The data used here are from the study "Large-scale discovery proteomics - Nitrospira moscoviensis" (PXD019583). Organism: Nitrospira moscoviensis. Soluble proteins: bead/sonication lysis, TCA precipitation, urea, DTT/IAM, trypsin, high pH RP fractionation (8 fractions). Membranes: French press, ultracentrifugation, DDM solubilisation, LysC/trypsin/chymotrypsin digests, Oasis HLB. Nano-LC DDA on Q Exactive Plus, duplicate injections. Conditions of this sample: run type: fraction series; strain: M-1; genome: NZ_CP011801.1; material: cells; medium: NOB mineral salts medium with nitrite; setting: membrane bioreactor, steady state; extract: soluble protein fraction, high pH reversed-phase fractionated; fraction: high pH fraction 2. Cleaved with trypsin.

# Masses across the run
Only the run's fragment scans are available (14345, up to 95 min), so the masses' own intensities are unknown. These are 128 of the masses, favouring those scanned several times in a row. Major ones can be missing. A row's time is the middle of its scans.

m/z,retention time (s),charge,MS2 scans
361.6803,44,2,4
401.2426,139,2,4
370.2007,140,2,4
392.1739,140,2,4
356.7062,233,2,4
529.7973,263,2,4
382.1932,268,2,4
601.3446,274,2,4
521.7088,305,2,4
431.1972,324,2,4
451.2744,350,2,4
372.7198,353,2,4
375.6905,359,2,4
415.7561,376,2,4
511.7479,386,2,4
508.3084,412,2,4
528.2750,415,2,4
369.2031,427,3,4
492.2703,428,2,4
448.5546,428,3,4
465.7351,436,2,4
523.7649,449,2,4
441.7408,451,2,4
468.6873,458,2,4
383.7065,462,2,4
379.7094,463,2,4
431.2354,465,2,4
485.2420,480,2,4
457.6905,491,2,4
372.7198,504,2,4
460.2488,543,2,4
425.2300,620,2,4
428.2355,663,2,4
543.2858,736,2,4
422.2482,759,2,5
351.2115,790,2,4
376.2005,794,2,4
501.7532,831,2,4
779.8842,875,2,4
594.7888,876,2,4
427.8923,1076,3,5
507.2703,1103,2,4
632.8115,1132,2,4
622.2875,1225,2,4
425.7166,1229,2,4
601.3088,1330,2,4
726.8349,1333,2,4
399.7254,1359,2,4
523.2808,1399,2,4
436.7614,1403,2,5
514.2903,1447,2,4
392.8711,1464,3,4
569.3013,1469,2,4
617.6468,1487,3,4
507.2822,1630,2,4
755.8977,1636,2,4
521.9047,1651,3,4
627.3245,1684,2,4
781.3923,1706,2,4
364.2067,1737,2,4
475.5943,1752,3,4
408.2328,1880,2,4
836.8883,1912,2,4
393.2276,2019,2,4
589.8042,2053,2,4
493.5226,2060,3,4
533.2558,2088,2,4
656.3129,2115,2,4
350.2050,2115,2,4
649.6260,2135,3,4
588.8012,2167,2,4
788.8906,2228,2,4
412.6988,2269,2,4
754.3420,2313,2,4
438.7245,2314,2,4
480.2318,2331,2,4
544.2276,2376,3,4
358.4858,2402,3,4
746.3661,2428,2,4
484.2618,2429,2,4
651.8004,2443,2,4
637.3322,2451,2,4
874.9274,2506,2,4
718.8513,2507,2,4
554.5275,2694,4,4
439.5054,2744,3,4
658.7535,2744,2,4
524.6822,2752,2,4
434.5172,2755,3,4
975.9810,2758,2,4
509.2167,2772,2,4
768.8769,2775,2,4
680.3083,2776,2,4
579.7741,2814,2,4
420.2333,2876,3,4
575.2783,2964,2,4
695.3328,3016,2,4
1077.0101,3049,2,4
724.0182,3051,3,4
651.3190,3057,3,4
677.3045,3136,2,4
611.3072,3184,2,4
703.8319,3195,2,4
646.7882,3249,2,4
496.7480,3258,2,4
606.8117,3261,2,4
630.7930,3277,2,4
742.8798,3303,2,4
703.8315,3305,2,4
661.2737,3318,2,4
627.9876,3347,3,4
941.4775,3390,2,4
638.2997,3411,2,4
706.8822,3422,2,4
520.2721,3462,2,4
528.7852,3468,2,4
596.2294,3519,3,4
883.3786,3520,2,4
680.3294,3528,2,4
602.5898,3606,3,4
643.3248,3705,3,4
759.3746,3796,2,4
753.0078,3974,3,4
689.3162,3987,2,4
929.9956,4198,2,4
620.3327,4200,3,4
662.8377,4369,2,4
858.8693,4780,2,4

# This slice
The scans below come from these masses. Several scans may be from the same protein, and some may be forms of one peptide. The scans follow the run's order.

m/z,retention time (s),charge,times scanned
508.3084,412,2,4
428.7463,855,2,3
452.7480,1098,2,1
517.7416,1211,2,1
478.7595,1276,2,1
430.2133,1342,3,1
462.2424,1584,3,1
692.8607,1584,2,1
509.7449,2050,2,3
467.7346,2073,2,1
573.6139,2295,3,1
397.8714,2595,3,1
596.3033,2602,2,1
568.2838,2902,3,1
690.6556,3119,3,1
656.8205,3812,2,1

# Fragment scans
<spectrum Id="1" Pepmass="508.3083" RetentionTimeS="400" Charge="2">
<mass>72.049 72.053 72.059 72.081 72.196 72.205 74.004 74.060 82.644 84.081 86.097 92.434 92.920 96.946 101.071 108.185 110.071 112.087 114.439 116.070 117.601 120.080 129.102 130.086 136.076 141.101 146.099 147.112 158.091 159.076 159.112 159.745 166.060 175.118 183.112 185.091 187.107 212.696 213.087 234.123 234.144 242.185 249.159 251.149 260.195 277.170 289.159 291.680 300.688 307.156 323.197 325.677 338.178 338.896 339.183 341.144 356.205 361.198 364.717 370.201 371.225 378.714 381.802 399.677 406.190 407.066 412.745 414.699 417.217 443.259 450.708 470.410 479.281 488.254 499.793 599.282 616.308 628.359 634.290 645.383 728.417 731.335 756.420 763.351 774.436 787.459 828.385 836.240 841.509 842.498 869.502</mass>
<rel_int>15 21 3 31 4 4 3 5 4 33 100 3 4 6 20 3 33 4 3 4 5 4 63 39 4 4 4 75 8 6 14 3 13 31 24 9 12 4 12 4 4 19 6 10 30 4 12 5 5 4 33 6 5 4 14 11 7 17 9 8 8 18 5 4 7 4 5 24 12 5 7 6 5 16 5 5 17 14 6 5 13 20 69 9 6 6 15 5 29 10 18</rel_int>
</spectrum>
Sequence: not identified

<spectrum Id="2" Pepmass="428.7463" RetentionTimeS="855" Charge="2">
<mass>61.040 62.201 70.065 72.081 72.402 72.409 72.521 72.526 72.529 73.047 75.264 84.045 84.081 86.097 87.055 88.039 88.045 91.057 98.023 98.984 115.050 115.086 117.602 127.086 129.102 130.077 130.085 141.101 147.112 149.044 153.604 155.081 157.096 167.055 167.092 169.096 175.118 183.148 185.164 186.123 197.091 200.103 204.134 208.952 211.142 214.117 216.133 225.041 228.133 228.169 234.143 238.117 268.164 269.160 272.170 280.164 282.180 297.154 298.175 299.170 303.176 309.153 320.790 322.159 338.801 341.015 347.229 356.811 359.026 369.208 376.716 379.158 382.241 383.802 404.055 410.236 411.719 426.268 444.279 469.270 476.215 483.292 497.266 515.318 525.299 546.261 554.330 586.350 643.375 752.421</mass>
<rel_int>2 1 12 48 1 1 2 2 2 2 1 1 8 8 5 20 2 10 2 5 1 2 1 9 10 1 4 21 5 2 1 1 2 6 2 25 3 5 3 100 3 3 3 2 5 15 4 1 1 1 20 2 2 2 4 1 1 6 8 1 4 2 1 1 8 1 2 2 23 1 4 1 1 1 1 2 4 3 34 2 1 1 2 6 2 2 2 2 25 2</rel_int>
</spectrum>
Sequence: NVGAAPLSK (prob. 99%)
From: NfeD-like C-terminal domain-containing protein (NITMOv2_4619, A0A0K2GJ74)
Interpreted peaks: 147.11 (y1), 234.14 (y2), 347.23 (y3), 444.28 (y4), 515.32 (y5), 586.35 (y6), 643.38 (y7), 214.12 (b2), 129.10 (y1-H2O), 130.09 (y1-NH3), 216.13 (y2-H2O), 426.27 (y4-H2O), 197.09 (b2-NH3), 87.06 (a1), 186.12 (a2), 141.10 (int AP-CO), 157.10 (int VG), 169.10 (int AP), 183.15 (int PL-CO), 200.10 (int GAA), 211.14 (int PL), 228.13 (int VGA), 280.16 (int PLS-H2O), 282.18 (int APL), 297.15 (int GAAP), 298.18 (int PLS), 299.17 (int VGAA), 369.21 (int APLS), 70.07 (imm. P), 72.08 (imm. V), 84.08 (imm. K-NH3), 86.10 (imm. L/I)

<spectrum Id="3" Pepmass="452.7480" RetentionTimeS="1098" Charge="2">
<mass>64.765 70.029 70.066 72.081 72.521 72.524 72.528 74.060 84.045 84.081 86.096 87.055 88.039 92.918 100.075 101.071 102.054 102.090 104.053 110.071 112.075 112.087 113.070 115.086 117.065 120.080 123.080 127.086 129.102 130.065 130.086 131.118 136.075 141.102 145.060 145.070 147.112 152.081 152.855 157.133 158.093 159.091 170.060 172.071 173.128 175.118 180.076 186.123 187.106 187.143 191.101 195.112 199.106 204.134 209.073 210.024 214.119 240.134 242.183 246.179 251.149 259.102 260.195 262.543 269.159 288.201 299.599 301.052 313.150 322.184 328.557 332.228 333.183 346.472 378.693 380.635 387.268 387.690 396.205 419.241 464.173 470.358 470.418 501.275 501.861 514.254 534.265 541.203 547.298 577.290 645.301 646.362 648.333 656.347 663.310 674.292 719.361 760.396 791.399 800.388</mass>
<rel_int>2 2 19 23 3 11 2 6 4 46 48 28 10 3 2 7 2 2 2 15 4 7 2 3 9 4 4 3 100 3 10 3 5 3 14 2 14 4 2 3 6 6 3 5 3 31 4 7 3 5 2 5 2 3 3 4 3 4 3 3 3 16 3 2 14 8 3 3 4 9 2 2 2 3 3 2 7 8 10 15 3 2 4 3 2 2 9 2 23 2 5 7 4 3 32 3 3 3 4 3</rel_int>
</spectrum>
Sequence: LKEDLMR (prob. 95%)
From: Novel STAND NTPase 5 domain-containing protein (NITMOv2_0746, A0A0K2G995)
Interpreted peaks: 175.12 (y1), 419.24 (y3), 534.27 (y4), 663.31 (y5), 791.40 (y6), 396.21 (y6 2+), 242.18 (b2), 158.09 (y1-NH3), 645.30 (y5-H2O), 387.69 (y6-NH3 2+), 84.05 (imm. E-H2O), 84.08 (imm. K-NH3), 86.10 (imm. L/I), 88.04 (imm. D), 102.05 (imm. E), 104.05 (imm. M), 112.09 (imm. R-NH3)

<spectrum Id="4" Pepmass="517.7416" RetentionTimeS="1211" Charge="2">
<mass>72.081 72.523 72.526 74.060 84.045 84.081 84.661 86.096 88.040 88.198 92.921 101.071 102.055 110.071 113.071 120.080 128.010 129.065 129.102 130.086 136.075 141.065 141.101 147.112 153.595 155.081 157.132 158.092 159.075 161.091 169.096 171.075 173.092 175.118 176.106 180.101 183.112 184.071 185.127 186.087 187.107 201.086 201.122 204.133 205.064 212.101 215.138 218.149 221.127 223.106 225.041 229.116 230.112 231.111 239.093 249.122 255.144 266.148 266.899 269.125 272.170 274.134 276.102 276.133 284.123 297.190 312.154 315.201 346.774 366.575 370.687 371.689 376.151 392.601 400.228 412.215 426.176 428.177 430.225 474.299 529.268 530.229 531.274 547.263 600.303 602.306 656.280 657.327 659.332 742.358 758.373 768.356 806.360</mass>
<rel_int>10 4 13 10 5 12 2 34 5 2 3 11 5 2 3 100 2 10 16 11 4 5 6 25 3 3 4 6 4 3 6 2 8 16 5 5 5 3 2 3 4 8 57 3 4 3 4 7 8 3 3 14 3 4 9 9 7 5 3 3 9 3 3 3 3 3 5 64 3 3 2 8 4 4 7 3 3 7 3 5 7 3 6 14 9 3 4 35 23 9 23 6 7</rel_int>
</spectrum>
Sequence: DLM(ox)GATDPAK (prob. 99%)
From: Nucleoside diphosphate kinase (ndk, A0A0K2GCA5)
Interpreted peaks: 147.11 (y1), 218.15 (y2), 315.20 (y3), 430.23 (y4), 531.27 (y5), 602.31 (y6), 659.33 (y7), 806.36 (y8), 229.12 (b2), 376.15 (b3), 129.10 (y1-H2O), 130.09 (y1-NH3), 297.19 (y3-H2O), 412.22 (y4-H2O), 312.15 (b3-CH4SO), 656.28 (b7-CH4SO), 88.04 (a1), 201.12 (a2), 212.10 (int GAT-H2O), 230.11 (int GAT), 276.10 (int M(ox)GA), 284.12 (int DPA), 74.06 (imm. T), 84.08 (imm. K-NH3), 86.10 (imm. L/I)
Likely interfering peptide: GAFTGAEQPR (2+), giving 129.07 (b2), 175.12 (y1), 272.17 (y2), 276.13 (b3), 400.23 (y3), 529.27 (y4), 600.30 (y5), 657.33 (y6), 758.37 (y7)

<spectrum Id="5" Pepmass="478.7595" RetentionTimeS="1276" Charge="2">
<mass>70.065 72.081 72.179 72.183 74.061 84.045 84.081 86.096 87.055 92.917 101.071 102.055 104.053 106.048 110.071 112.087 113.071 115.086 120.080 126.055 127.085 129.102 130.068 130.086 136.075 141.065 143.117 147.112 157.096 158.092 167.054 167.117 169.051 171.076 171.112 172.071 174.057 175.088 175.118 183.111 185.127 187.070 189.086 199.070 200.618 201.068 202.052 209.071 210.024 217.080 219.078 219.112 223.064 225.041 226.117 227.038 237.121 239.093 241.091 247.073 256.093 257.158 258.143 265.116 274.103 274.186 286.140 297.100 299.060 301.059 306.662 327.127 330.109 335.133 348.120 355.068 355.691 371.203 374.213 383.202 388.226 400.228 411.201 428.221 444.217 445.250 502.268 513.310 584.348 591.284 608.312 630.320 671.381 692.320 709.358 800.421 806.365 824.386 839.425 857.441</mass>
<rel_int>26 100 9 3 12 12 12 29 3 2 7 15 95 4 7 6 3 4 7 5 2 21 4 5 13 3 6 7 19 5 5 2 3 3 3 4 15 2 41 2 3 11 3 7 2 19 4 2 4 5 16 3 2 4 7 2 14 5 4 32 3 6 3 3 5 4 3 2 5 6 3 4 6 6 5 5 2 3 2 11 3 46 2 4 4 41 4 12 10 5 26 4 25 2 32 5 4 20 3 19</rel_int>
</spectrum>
Sequence: VGESAIPQR (prob. 99%)
From: DNA 3'-5' helicase (NITMOv2_2264, A0A0K2GCJ6)
Interpreted peaks: 175.12 (y1), 400.23 (y3), 513.31 (y4), 257.16 (y4 2+), 584.35 (y5), 671.38 (y6), 800.42 (y7), 857.44 (y8), 157.10 (b2), 286.14 (b3), 158.09 (y1-NH3), 383.20 (y3-NH3), 839.43 (y8-H2O), 129.10 (a2), 258.14 (a3), 256.09 (int GES-H2O), 274.10 (int GES), 70.07 (imm. P), 72.08 (imm. V), 84.05 (imm. E-H2O), 86.10 (imm. L/I), 101.07 (imm. Q), 102.06 (imm. E), 112.09 (imm. R-NH3)
Likely interfering peptide: MDTYGNVR (2+), giving 247.07 (b2), 274.19 (y2), 348.12 (b3), 388.23 (y3), 445.25 (y4), 608.31 (y5), 709.36 (y6), 824.39 (y7)

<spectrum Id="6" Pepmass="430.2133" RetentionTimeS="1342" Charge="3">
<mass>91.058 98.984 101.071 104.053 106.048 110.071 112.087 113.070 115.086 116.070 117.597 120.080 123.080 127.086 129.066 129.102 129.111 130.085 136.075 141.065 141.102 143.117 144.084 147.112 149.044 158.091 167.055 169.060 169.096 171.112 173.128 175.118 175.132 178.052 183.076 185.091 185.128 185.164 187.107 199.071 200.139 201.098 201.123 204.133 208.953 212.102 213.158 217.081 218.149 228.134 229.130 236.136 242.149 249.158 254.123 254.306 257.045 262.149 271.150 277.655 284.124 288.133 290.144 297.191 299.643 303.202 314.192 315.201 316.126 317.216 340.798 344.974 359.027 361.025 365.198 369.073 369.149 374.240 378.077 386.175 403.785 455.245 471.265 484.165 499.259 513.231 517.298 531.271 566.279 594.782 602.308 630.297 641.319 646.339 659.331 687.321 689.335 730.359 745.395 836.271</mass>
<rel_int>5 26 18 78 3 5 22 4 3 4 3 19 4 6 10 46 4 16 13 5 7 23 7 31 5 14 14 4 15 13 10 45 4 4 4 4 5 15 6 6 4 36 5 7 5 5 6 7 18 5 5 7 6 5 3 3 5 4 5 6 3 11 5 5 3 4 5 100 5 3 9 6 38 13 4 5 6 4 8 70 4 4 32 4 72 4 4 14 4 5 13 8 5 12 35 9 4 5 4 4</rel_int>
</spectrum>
Compared with scan 4, the neutral mass is about 254.15 Da heavier. Shared peaks include scan 4's y1, y2, y3, y5, y6 and y7. Shifted by that mass: that scan's b3 to 630.30 (b5 here).
Sequence: NRDLMGATDPAK (prob. 99%)
From: Nucleoside diphosphate kinase (ndk, A0A0K2GCA5)
Interpreted peaks: 147.11 (y1), 218.15 (y2), 315.20 (y3), 531.27 (y5), 602.31 (y6), 659.33 (y7), 271.15 (b2), 386.18 (b3), 499.26 (b4), 630.30 (b5), 687.32 (b6), 129.10 (y1-H2O), 130.09 (y1-NH3), 200.14 (y2-H2O), 201.12 (y2-NH3), 297.19 (y3-H2O), 641.32 (y7-H2O), 254.12 (b2-NH3), 369.15 (b3-NH3), 471.27 (a4), 284.12 (int DPA), 104.05 (imm. M), 112.09 (imm. R-NH3), 129.11 (imm. R)

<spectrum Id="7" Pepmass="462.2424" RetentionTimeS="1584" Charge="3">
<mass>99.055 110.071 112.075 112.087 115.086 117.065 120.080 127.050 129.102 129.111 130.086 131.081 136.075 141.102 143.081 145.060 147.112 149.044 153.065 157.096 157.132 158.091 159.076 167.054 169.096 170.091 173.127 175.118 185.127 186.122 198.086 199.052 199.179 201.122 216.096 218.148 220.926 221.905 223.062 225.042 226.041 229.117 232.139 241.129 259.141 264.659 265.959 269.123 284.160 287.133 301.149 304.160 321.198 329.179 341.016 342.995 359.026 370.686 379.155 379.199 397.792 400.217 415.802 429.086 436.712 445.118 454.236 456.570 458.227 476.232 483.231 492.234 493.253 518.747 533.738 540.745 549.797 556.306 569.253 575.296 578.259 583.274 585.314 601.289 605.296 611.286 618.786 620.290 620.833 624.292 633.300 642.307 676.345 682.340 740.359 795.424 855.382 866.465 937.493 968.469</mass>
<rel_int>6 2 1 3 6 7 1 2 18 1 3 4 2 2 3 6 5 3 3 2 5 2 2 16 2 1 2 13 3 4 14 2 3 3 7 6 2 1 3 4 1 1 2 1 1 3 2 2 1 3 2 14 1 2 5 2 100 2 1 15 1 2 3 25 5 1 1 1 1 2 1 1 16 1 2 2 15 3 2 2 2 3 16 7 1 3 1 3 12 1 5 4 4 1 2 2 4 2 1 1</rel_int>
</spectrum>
Sequence: GSAALLDRPAEER (prob. 99%)
From: DNA 3'-5' helicase (NITMOv2_2264, A0A0K2GCJ6)
Interpreted peaks: 175.12 (y1), 304.16 (y2), 601.29 (y5), 301.15 (y5 2+), 379.20 (y6 2+), 436.71 (y7 2+), 493.25 (y8 2+), 549.80 (y9 2+), 585.31 (y10 2+), 620.83 (y11 2+), 145.06 (b2), 216.10 (b3), 287.13 (b4), 400.22 (b5), 158.09 (y1-NH3), 583.27 (y5-H2O), 740.36 (y6-NH3), 370.69 (y6-NH3 2+), 968.47 (y8-NH3), 127.05 (b2-H2O), 198.09 (b3-H2O), 269.12 (b4-H2O), 117.07 (a2), 259.14 (a4), 456.57 (prec-NH3 3+), 454.24 (int RPAE), 112.09 (imm. R-NH3), 129.11 (imm. R)

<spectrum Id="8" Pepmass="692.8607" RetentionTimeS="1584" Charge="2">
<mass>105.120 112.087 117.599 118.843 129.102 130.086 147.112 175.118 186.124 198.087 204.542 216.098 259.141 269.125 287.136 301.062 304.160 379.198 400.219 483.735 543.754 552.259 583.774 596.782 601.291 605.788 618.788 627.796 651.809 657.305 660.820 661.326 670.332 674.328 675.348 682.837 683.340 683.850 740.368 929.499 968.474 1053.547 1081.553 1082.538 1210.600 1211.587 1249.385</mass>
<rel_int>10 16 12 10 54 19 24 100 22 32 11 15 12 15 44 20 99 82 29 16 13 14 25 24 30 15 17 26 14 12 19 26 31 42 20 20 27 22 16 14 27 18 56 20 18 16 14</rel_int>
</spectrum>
The same neutral mass as scan 7, at another charge and at about the same time. The peaks in common include that scan's b3, b4, b5, y1, y2, y5 and y6 2+.
Sequence: GSAALLDRPAEER (prob. 99%)
From: DNA 3'-5' helicase (NITMOv2_2264, A0A0K2GCJ6)
Interpreted peaks: 175.12 (y1), 304.16 (y2), 601.29 (y5), 379.20 (y6 2+), 216.10 (b3), 287.14 (b4), 400.22 (b5), 1081.55 (b11), 1210.60 (b12), 740.37 (y6-NH3), 968.47 (y8-NH3), 198.09 (b3-H2O), 269.13 (b4-H2O), 259.14 (a4), 683.85 (prec-H2O 2+), 112.09 (imm. R-NH3)

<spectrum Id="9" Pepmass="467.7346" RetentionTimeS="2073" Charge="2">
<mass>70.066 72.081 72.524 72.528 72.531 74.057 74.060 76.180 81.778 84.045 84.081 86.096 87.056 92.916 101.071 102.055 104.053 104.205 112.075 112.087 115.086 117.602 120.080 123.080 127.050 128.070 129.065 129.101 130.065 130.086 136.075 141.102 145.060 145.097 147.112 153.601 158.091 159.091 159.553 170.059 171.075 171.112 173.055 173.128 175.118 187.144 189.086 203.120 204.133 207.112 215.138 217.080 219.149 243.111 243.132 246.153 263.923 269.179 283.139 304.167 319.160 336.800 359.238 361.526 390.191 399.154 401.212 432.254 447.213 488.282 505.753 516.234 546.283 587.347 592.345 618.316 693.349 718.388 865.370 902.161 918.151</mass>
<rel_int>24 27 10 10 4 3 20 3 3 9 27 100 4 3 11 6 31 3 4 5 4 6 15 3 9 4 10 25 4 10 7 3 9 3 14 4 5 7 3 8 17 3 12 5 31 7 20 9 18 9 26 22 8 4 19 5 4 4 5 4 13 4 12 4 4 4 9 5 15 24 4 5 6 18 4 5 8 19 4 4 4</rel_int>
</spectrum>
Sequence: TDMVELAR (prob. 99%)
From: Formate dehydrogenase, beta subunit (fdsB, A0A0K2GGX0)
Interpreted peaks: 175.12 (y1), 246.15 (y2), 359.24 (y3), 488.28 (y4), 587.35 (y5), 718.39 (y6), 217.08 (b2), 158.09 (y1-NH3), 74.06 (a1), 189.09 (a2), 72.08 (imm. V), 84.05 (imm. E-H2O), 86.10 (imm. L/I), 102.06 (imm. E), 104.05 (imm. M), 112.09 (imm. R-NH3)
Likely interfering peptide: IEFVGADGK (2+), giving 147.11 (y1), 204.13 (y2), 243.13 (b2), 319.16 (y3), 447.21 (y5), 546.28 (y6), 693.35 (y7)

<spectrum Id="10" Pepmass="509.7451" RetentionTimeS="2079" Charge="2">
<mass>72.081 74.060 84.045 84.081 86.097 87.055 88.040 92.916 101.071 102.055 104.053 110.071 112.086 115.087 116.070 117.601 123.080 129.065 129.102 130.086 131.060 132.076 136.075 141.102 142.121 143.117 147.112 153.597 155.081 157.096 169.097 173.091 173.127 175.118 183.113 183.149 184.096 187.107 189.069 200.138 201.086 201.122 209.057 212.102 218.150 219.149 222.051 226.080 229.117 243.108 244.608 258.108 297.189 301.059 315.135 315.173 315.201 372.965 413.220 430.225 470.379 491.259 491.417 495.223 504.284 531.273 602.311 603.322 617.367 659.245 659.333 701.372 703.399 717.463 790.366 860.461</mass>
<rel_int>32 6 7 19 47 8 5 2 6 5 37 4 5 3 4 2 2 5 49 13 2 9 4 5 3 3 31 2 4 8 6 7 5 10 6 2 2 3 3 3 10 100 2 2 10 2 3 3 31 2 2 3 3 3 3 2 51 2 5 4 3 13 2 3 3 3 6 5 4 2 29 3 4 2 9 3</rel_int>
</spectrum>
Relative to scan 4, the neutral mass is about 15.99 Da lighter. Shared peaks include that scan's b2, y1, y2, y3, y4, y5, y6 and y7. Moved by the same mass: scan 4's y8 to 790.37.
Sequence: DLMGATDPAK (prob. 99%)
From: Nucleoside diphosphate kinase (ndk, A0A0K2GCA5)
Interpreted peaks: 147.11 (y1), 218.15 (y2), 315.20 (y3), 430.23 (y4), 531.27 (y5), 602.31 (y6), 659.33 (y7), 790.37 (y8), 229.12 (b2), 129.10 (y1-H2O), 130.09 (y1-NH3), 200.14 (y2-H2O), 297.19 (y3-H2O), 88.04 (a1), 201.12 (a2), 101.07 (int GA-CO), 129.07 (int GA), 141.10 (int PA-CO), 155.08 (int AT-H2O), 169.10 (int PA), 173.09 (int AT), 189.07 (int MG), 74.06 (imm. T), 84.08 (imm. K-NH3), 86.10 (imm. L/I), 104.05 (imm. M)

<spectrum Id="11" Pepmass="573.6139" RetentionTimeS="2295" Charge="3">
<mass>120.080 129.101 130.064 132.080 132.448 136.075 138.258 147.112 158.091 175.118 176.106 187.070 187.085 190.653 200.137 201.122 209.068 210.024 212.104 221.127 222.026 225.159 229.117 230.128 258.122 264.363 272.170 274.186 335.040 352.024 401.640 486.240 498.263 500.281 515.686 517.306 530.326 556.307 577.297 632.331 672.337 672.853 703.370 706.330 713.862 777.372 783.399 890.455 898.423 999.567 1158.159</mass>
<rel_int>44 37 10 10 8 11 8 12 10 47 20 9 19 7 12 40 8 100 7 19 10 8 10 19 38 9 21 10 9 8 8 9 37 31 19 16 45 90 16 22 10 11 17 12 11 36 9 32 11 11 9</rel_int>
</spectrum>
Sequence: DLM(ox)GATDPAKADAGTIR (prob. 90%)
From: Nucleoside diphosphate kinase (ndk, A0A0K2GCA5)
Interpreted peaks: 175.12 (y1), 517.31 (y5), 632.33 (y6), 703.37 (y7), 500.28 (y10 2+), 229.12 (b2), 158.09 (y1-NH3), 201.12 (a2)

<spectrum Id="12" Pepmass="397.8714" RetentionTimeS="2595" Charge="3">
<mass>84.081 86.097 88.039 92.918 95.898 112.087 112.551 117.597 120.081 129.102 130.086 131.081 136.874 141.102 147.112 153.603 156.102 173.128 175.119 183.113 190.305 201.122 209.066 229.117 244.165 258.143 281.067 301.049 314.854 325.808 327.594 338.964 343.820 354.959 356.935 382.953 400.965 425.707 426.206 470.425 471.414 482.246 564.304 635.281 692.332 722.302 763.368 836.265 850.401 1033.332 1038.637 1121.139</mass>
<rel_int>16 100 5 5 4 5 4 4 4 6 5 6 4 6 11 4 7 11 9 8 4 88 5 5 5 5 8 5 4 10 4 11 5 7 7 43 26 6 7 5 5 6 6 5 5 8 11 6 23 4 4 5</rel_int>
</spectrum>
Sequence: DIISAMREEK (prob. 99%)
From: Novel STAND NTPase 5 domain-containing protein (NITMOv2_0746, A0A0K2G995)
Interpreted peaks: 147.11 (y1), 692.33 (y5), 763.37 (y6), 850.40 (y7), 425.71 (y7 2+), 482.25 (y8 2+), 229.12 (b2), 129.10 (y1-H2O), 130.09 (y1-NH3), 258.14 (y2-H2O), 88.04 (a1), 201.12 (a2), 84.08 (imm. K-NH3), 86.10 (imm. L/I), 112.09 (imm. R-NH3)

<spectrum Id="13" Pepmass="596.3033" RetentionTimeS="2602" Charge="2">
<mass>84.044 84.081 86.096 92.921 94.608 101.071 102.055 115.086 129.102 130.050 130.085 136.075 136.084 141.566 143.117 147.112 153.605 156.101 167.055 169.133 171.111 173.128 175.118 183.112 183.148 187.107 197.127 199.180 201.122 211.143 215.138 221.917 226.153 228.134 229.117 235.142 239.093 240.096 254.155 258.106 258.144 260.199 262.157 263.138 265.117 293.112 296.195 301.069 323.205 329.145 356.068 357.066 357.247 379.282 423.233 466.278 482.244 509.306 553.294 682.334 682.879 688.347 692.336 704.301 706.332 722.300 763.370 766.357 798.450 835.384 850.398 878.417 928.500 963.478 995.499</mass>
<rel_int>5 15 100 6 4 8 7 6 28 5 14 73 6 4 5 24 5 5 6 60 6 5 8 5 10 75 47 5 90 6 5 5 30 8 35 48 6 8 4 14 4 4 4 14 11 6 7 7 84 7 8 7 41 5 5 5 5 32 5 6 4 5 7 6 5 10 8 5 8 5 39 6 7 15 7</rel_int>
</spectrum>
The same neutral mass as scan 12, at another charge and at about the same time. The peaks in common include scan 12's b2, y1, y5, y6, y7 and y8 2+.
Sequence: DIISAMREEK (prob. 99%)
From: Novel STAND NTPase 5 domain-containing protein (NITMOv2_0746, A0A0K2G995)
Interpreted peaks: 147.11 (y1), 692.34 (y5), 763.37 (y6), 850.40 (y7), 963.48 (y8), 482.24 (y8 2+), 229.12 (b2), 129.10 (y1-H2O), 130.09 (y1-NH3), 258.14 (y2-H2O), 201.12 (a2), 84.04 (imm. E-H2O), 84.08 (imm. K-NH3), 86.10 (imm. L/I), 102.06 (imm. E)

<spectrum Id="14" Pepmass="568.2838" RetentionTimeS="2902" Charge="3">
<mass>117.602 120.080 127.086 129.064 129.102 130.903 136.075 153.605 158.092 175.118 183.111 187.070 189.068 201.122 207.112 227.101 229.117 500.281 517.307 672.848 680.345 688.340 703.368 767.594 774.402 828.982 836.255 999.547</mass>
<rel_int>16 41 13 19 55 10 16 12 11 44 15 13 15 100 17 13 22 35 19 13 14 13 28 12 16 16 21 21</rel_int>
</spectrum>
Compared with scan 11, the neutral mass is about 15.99 Da lighter. Shared peaks include scan 11's b2, y1, y5, y7 and y10 2+.
Sequence: DLMGATDPAKADAGTIR (prob. 90%)
From: Nucleoside diphosphate kinase (ndk, A0A0K2GCA5)
Interpreted peaks: 175.12 (y1), 517.31 (y5), 703.37 (y7), 999.55 (y10), 500.28 (y10 2+), 229.12 (b2), 158.09 (y1-NH3), 201.12 (a2), 129.06 (int GA), 187.07 (int AD), 189.07 (int MG)

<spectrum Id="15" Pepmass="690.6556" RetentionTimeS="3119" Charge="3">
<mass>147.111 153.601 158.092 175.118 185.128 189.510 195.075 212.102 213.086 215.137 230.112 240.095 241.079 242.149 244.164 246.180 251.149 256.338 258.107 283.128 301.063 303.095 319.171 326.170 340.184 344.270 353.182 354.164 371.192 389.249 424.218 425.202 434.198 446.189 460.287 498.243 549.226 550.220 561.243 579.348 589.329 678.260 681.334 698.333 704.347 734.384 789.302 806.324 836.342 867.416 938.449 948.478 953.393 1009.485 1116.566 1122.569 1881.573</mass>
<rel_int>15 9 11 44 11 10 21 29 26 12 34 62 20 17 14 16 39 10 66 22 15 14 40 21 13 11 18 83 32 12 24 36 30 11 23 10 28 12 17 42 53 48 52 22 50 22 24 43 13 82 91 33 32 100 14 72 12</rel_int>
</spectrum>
Sequence: LHPLESGVDPAFQEDDGSR picked at isotope +1 (prob. 99%)
From: DNA 3'-5' helicase (NITMOv2_2264, A0A0K2GCJ6)
Interpreted peaks: 175.12 (y1), 319.17 (y3), 434.20 (y4), 549.23 (y5), 678.26 (y6), 806.32 (y7), 953.39 (y8), 561.24 (y10 2+), 251.15 (b2), 734.38 (b7), 948.48 (b9), 1116.57 (b11), 158.09 (y1-NH3), 789.30 (y7-NH3), 340.18 (int PLE)

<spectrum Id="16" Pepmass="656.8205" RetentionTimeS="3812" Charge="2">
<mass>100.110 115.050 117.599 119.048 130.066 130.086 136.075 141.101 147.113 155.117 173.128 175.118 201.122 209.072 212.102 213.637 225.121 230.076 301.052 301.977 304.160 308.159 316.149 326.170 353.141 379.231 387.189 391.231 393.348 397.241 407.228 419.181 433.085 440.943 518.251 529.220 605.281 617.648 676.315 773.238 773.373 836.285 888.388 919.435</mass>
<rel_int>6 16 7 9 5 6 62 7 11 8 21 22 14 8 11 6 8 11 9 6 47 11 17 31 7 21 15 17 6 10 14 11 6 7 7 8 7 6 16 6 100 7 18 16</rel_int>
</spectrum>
Sequence: (pyro)-QLTVDPASVDER (prob. 99%)
From: Novel STAND NTPase 5 domain-containing protein (NITMOv2_0746, A0A0K2G995)
Interpreted peaks: 175.12 (y1), 304.16 (y2), 419.18 (y3), 518.25 (y4), 605.28 (y5), 676.32 (y6), 773.37 (y7), 387.19 (y7 2+), 888.39 (y8), 225.12 (b2), 326.17 (b3), 308.16 (b3-H2O), 407.23 (b4-H2O), 173.13 (int TV-CO), 201.12 (int TV), 316.15 (int TVD)

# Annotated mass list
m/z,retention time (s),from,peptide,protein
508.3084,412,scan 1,unassigned,-
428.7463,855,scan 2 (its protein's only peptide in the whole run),NVGAAPLSK,NfeD-like C-terminal domain-containing protein (A0A0K2GJ74) (rests on one peptide)
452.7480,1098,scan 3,LKEDLMR,Novel STAND NTPase 5 domain-containing protein (A0A0K2G995)
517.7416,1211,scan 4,DLM(ox)GATDPAK,ndk
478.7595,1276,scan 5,VGESAIPQR,DNA 3'-5' helicase (A0A0K2GCJ6)
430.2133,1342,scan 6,NRDLMGATDPAK,ndk
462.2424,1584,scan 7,GSAALLDRPAEER,DNA 3'-5' helicase (A0A0K2GCJ6)
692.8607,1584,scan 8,GSAALLDRPAEER,DNA 3'-5' helicase (A0A0K2GCJ6)
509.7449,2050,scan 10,DLMGATDPAK,ndk
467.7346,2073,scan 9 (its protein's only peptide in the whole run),TDMVELAR,fdsB (rests on one peptide)
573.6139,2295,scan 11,DLM(ox)GATDPAKADAGTIR,ndk
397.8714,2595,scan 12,DIISAMREEK,Novel STAND NTPase 5 domain-containing protein (A0A0K2G995)
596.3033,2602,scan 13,DIISAMREEK,Novel STAND NTPase 5 domain-containing protein (A0A0K2G995)
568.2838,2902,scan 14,DLMGATDPAKADAGTIR,ndk
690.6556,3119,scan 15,LHPLESGVDPAFQEDDGSR picked at isotope +1,DNA 3'-5' helicase (A0A0K2GCJ6)
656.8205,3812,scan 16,(pyro)-QLTVDPASVDER,Novel STAND NTPase 5 domain-containing protein (A0A0K2G995)

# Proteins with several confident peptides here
- Scans 3, 12, 13 and 16: 3 peptides of Novel STAND NTPase 5 domain-containing protein (NITMOv2_0746, A0A0K2G995). These scans cover residues 102-113, 409-418 and 818-824 of its 836 residues.
- Scans 4, 6, 10, 11 and 14: 3 peptides of Nucleoside diphosphate kinase (ndk, A0A0K2GCA5). These scans cover residues 85-103 of its 139 residues.
- Scans 5, 7, 8 and 15: 3 peptides of DNA 3'-5' helicase (NITMOv2_2264, A0A0K2GCJ6). These scans cover residues 142-160, 272-284 and 874-882 of its 1123 residues.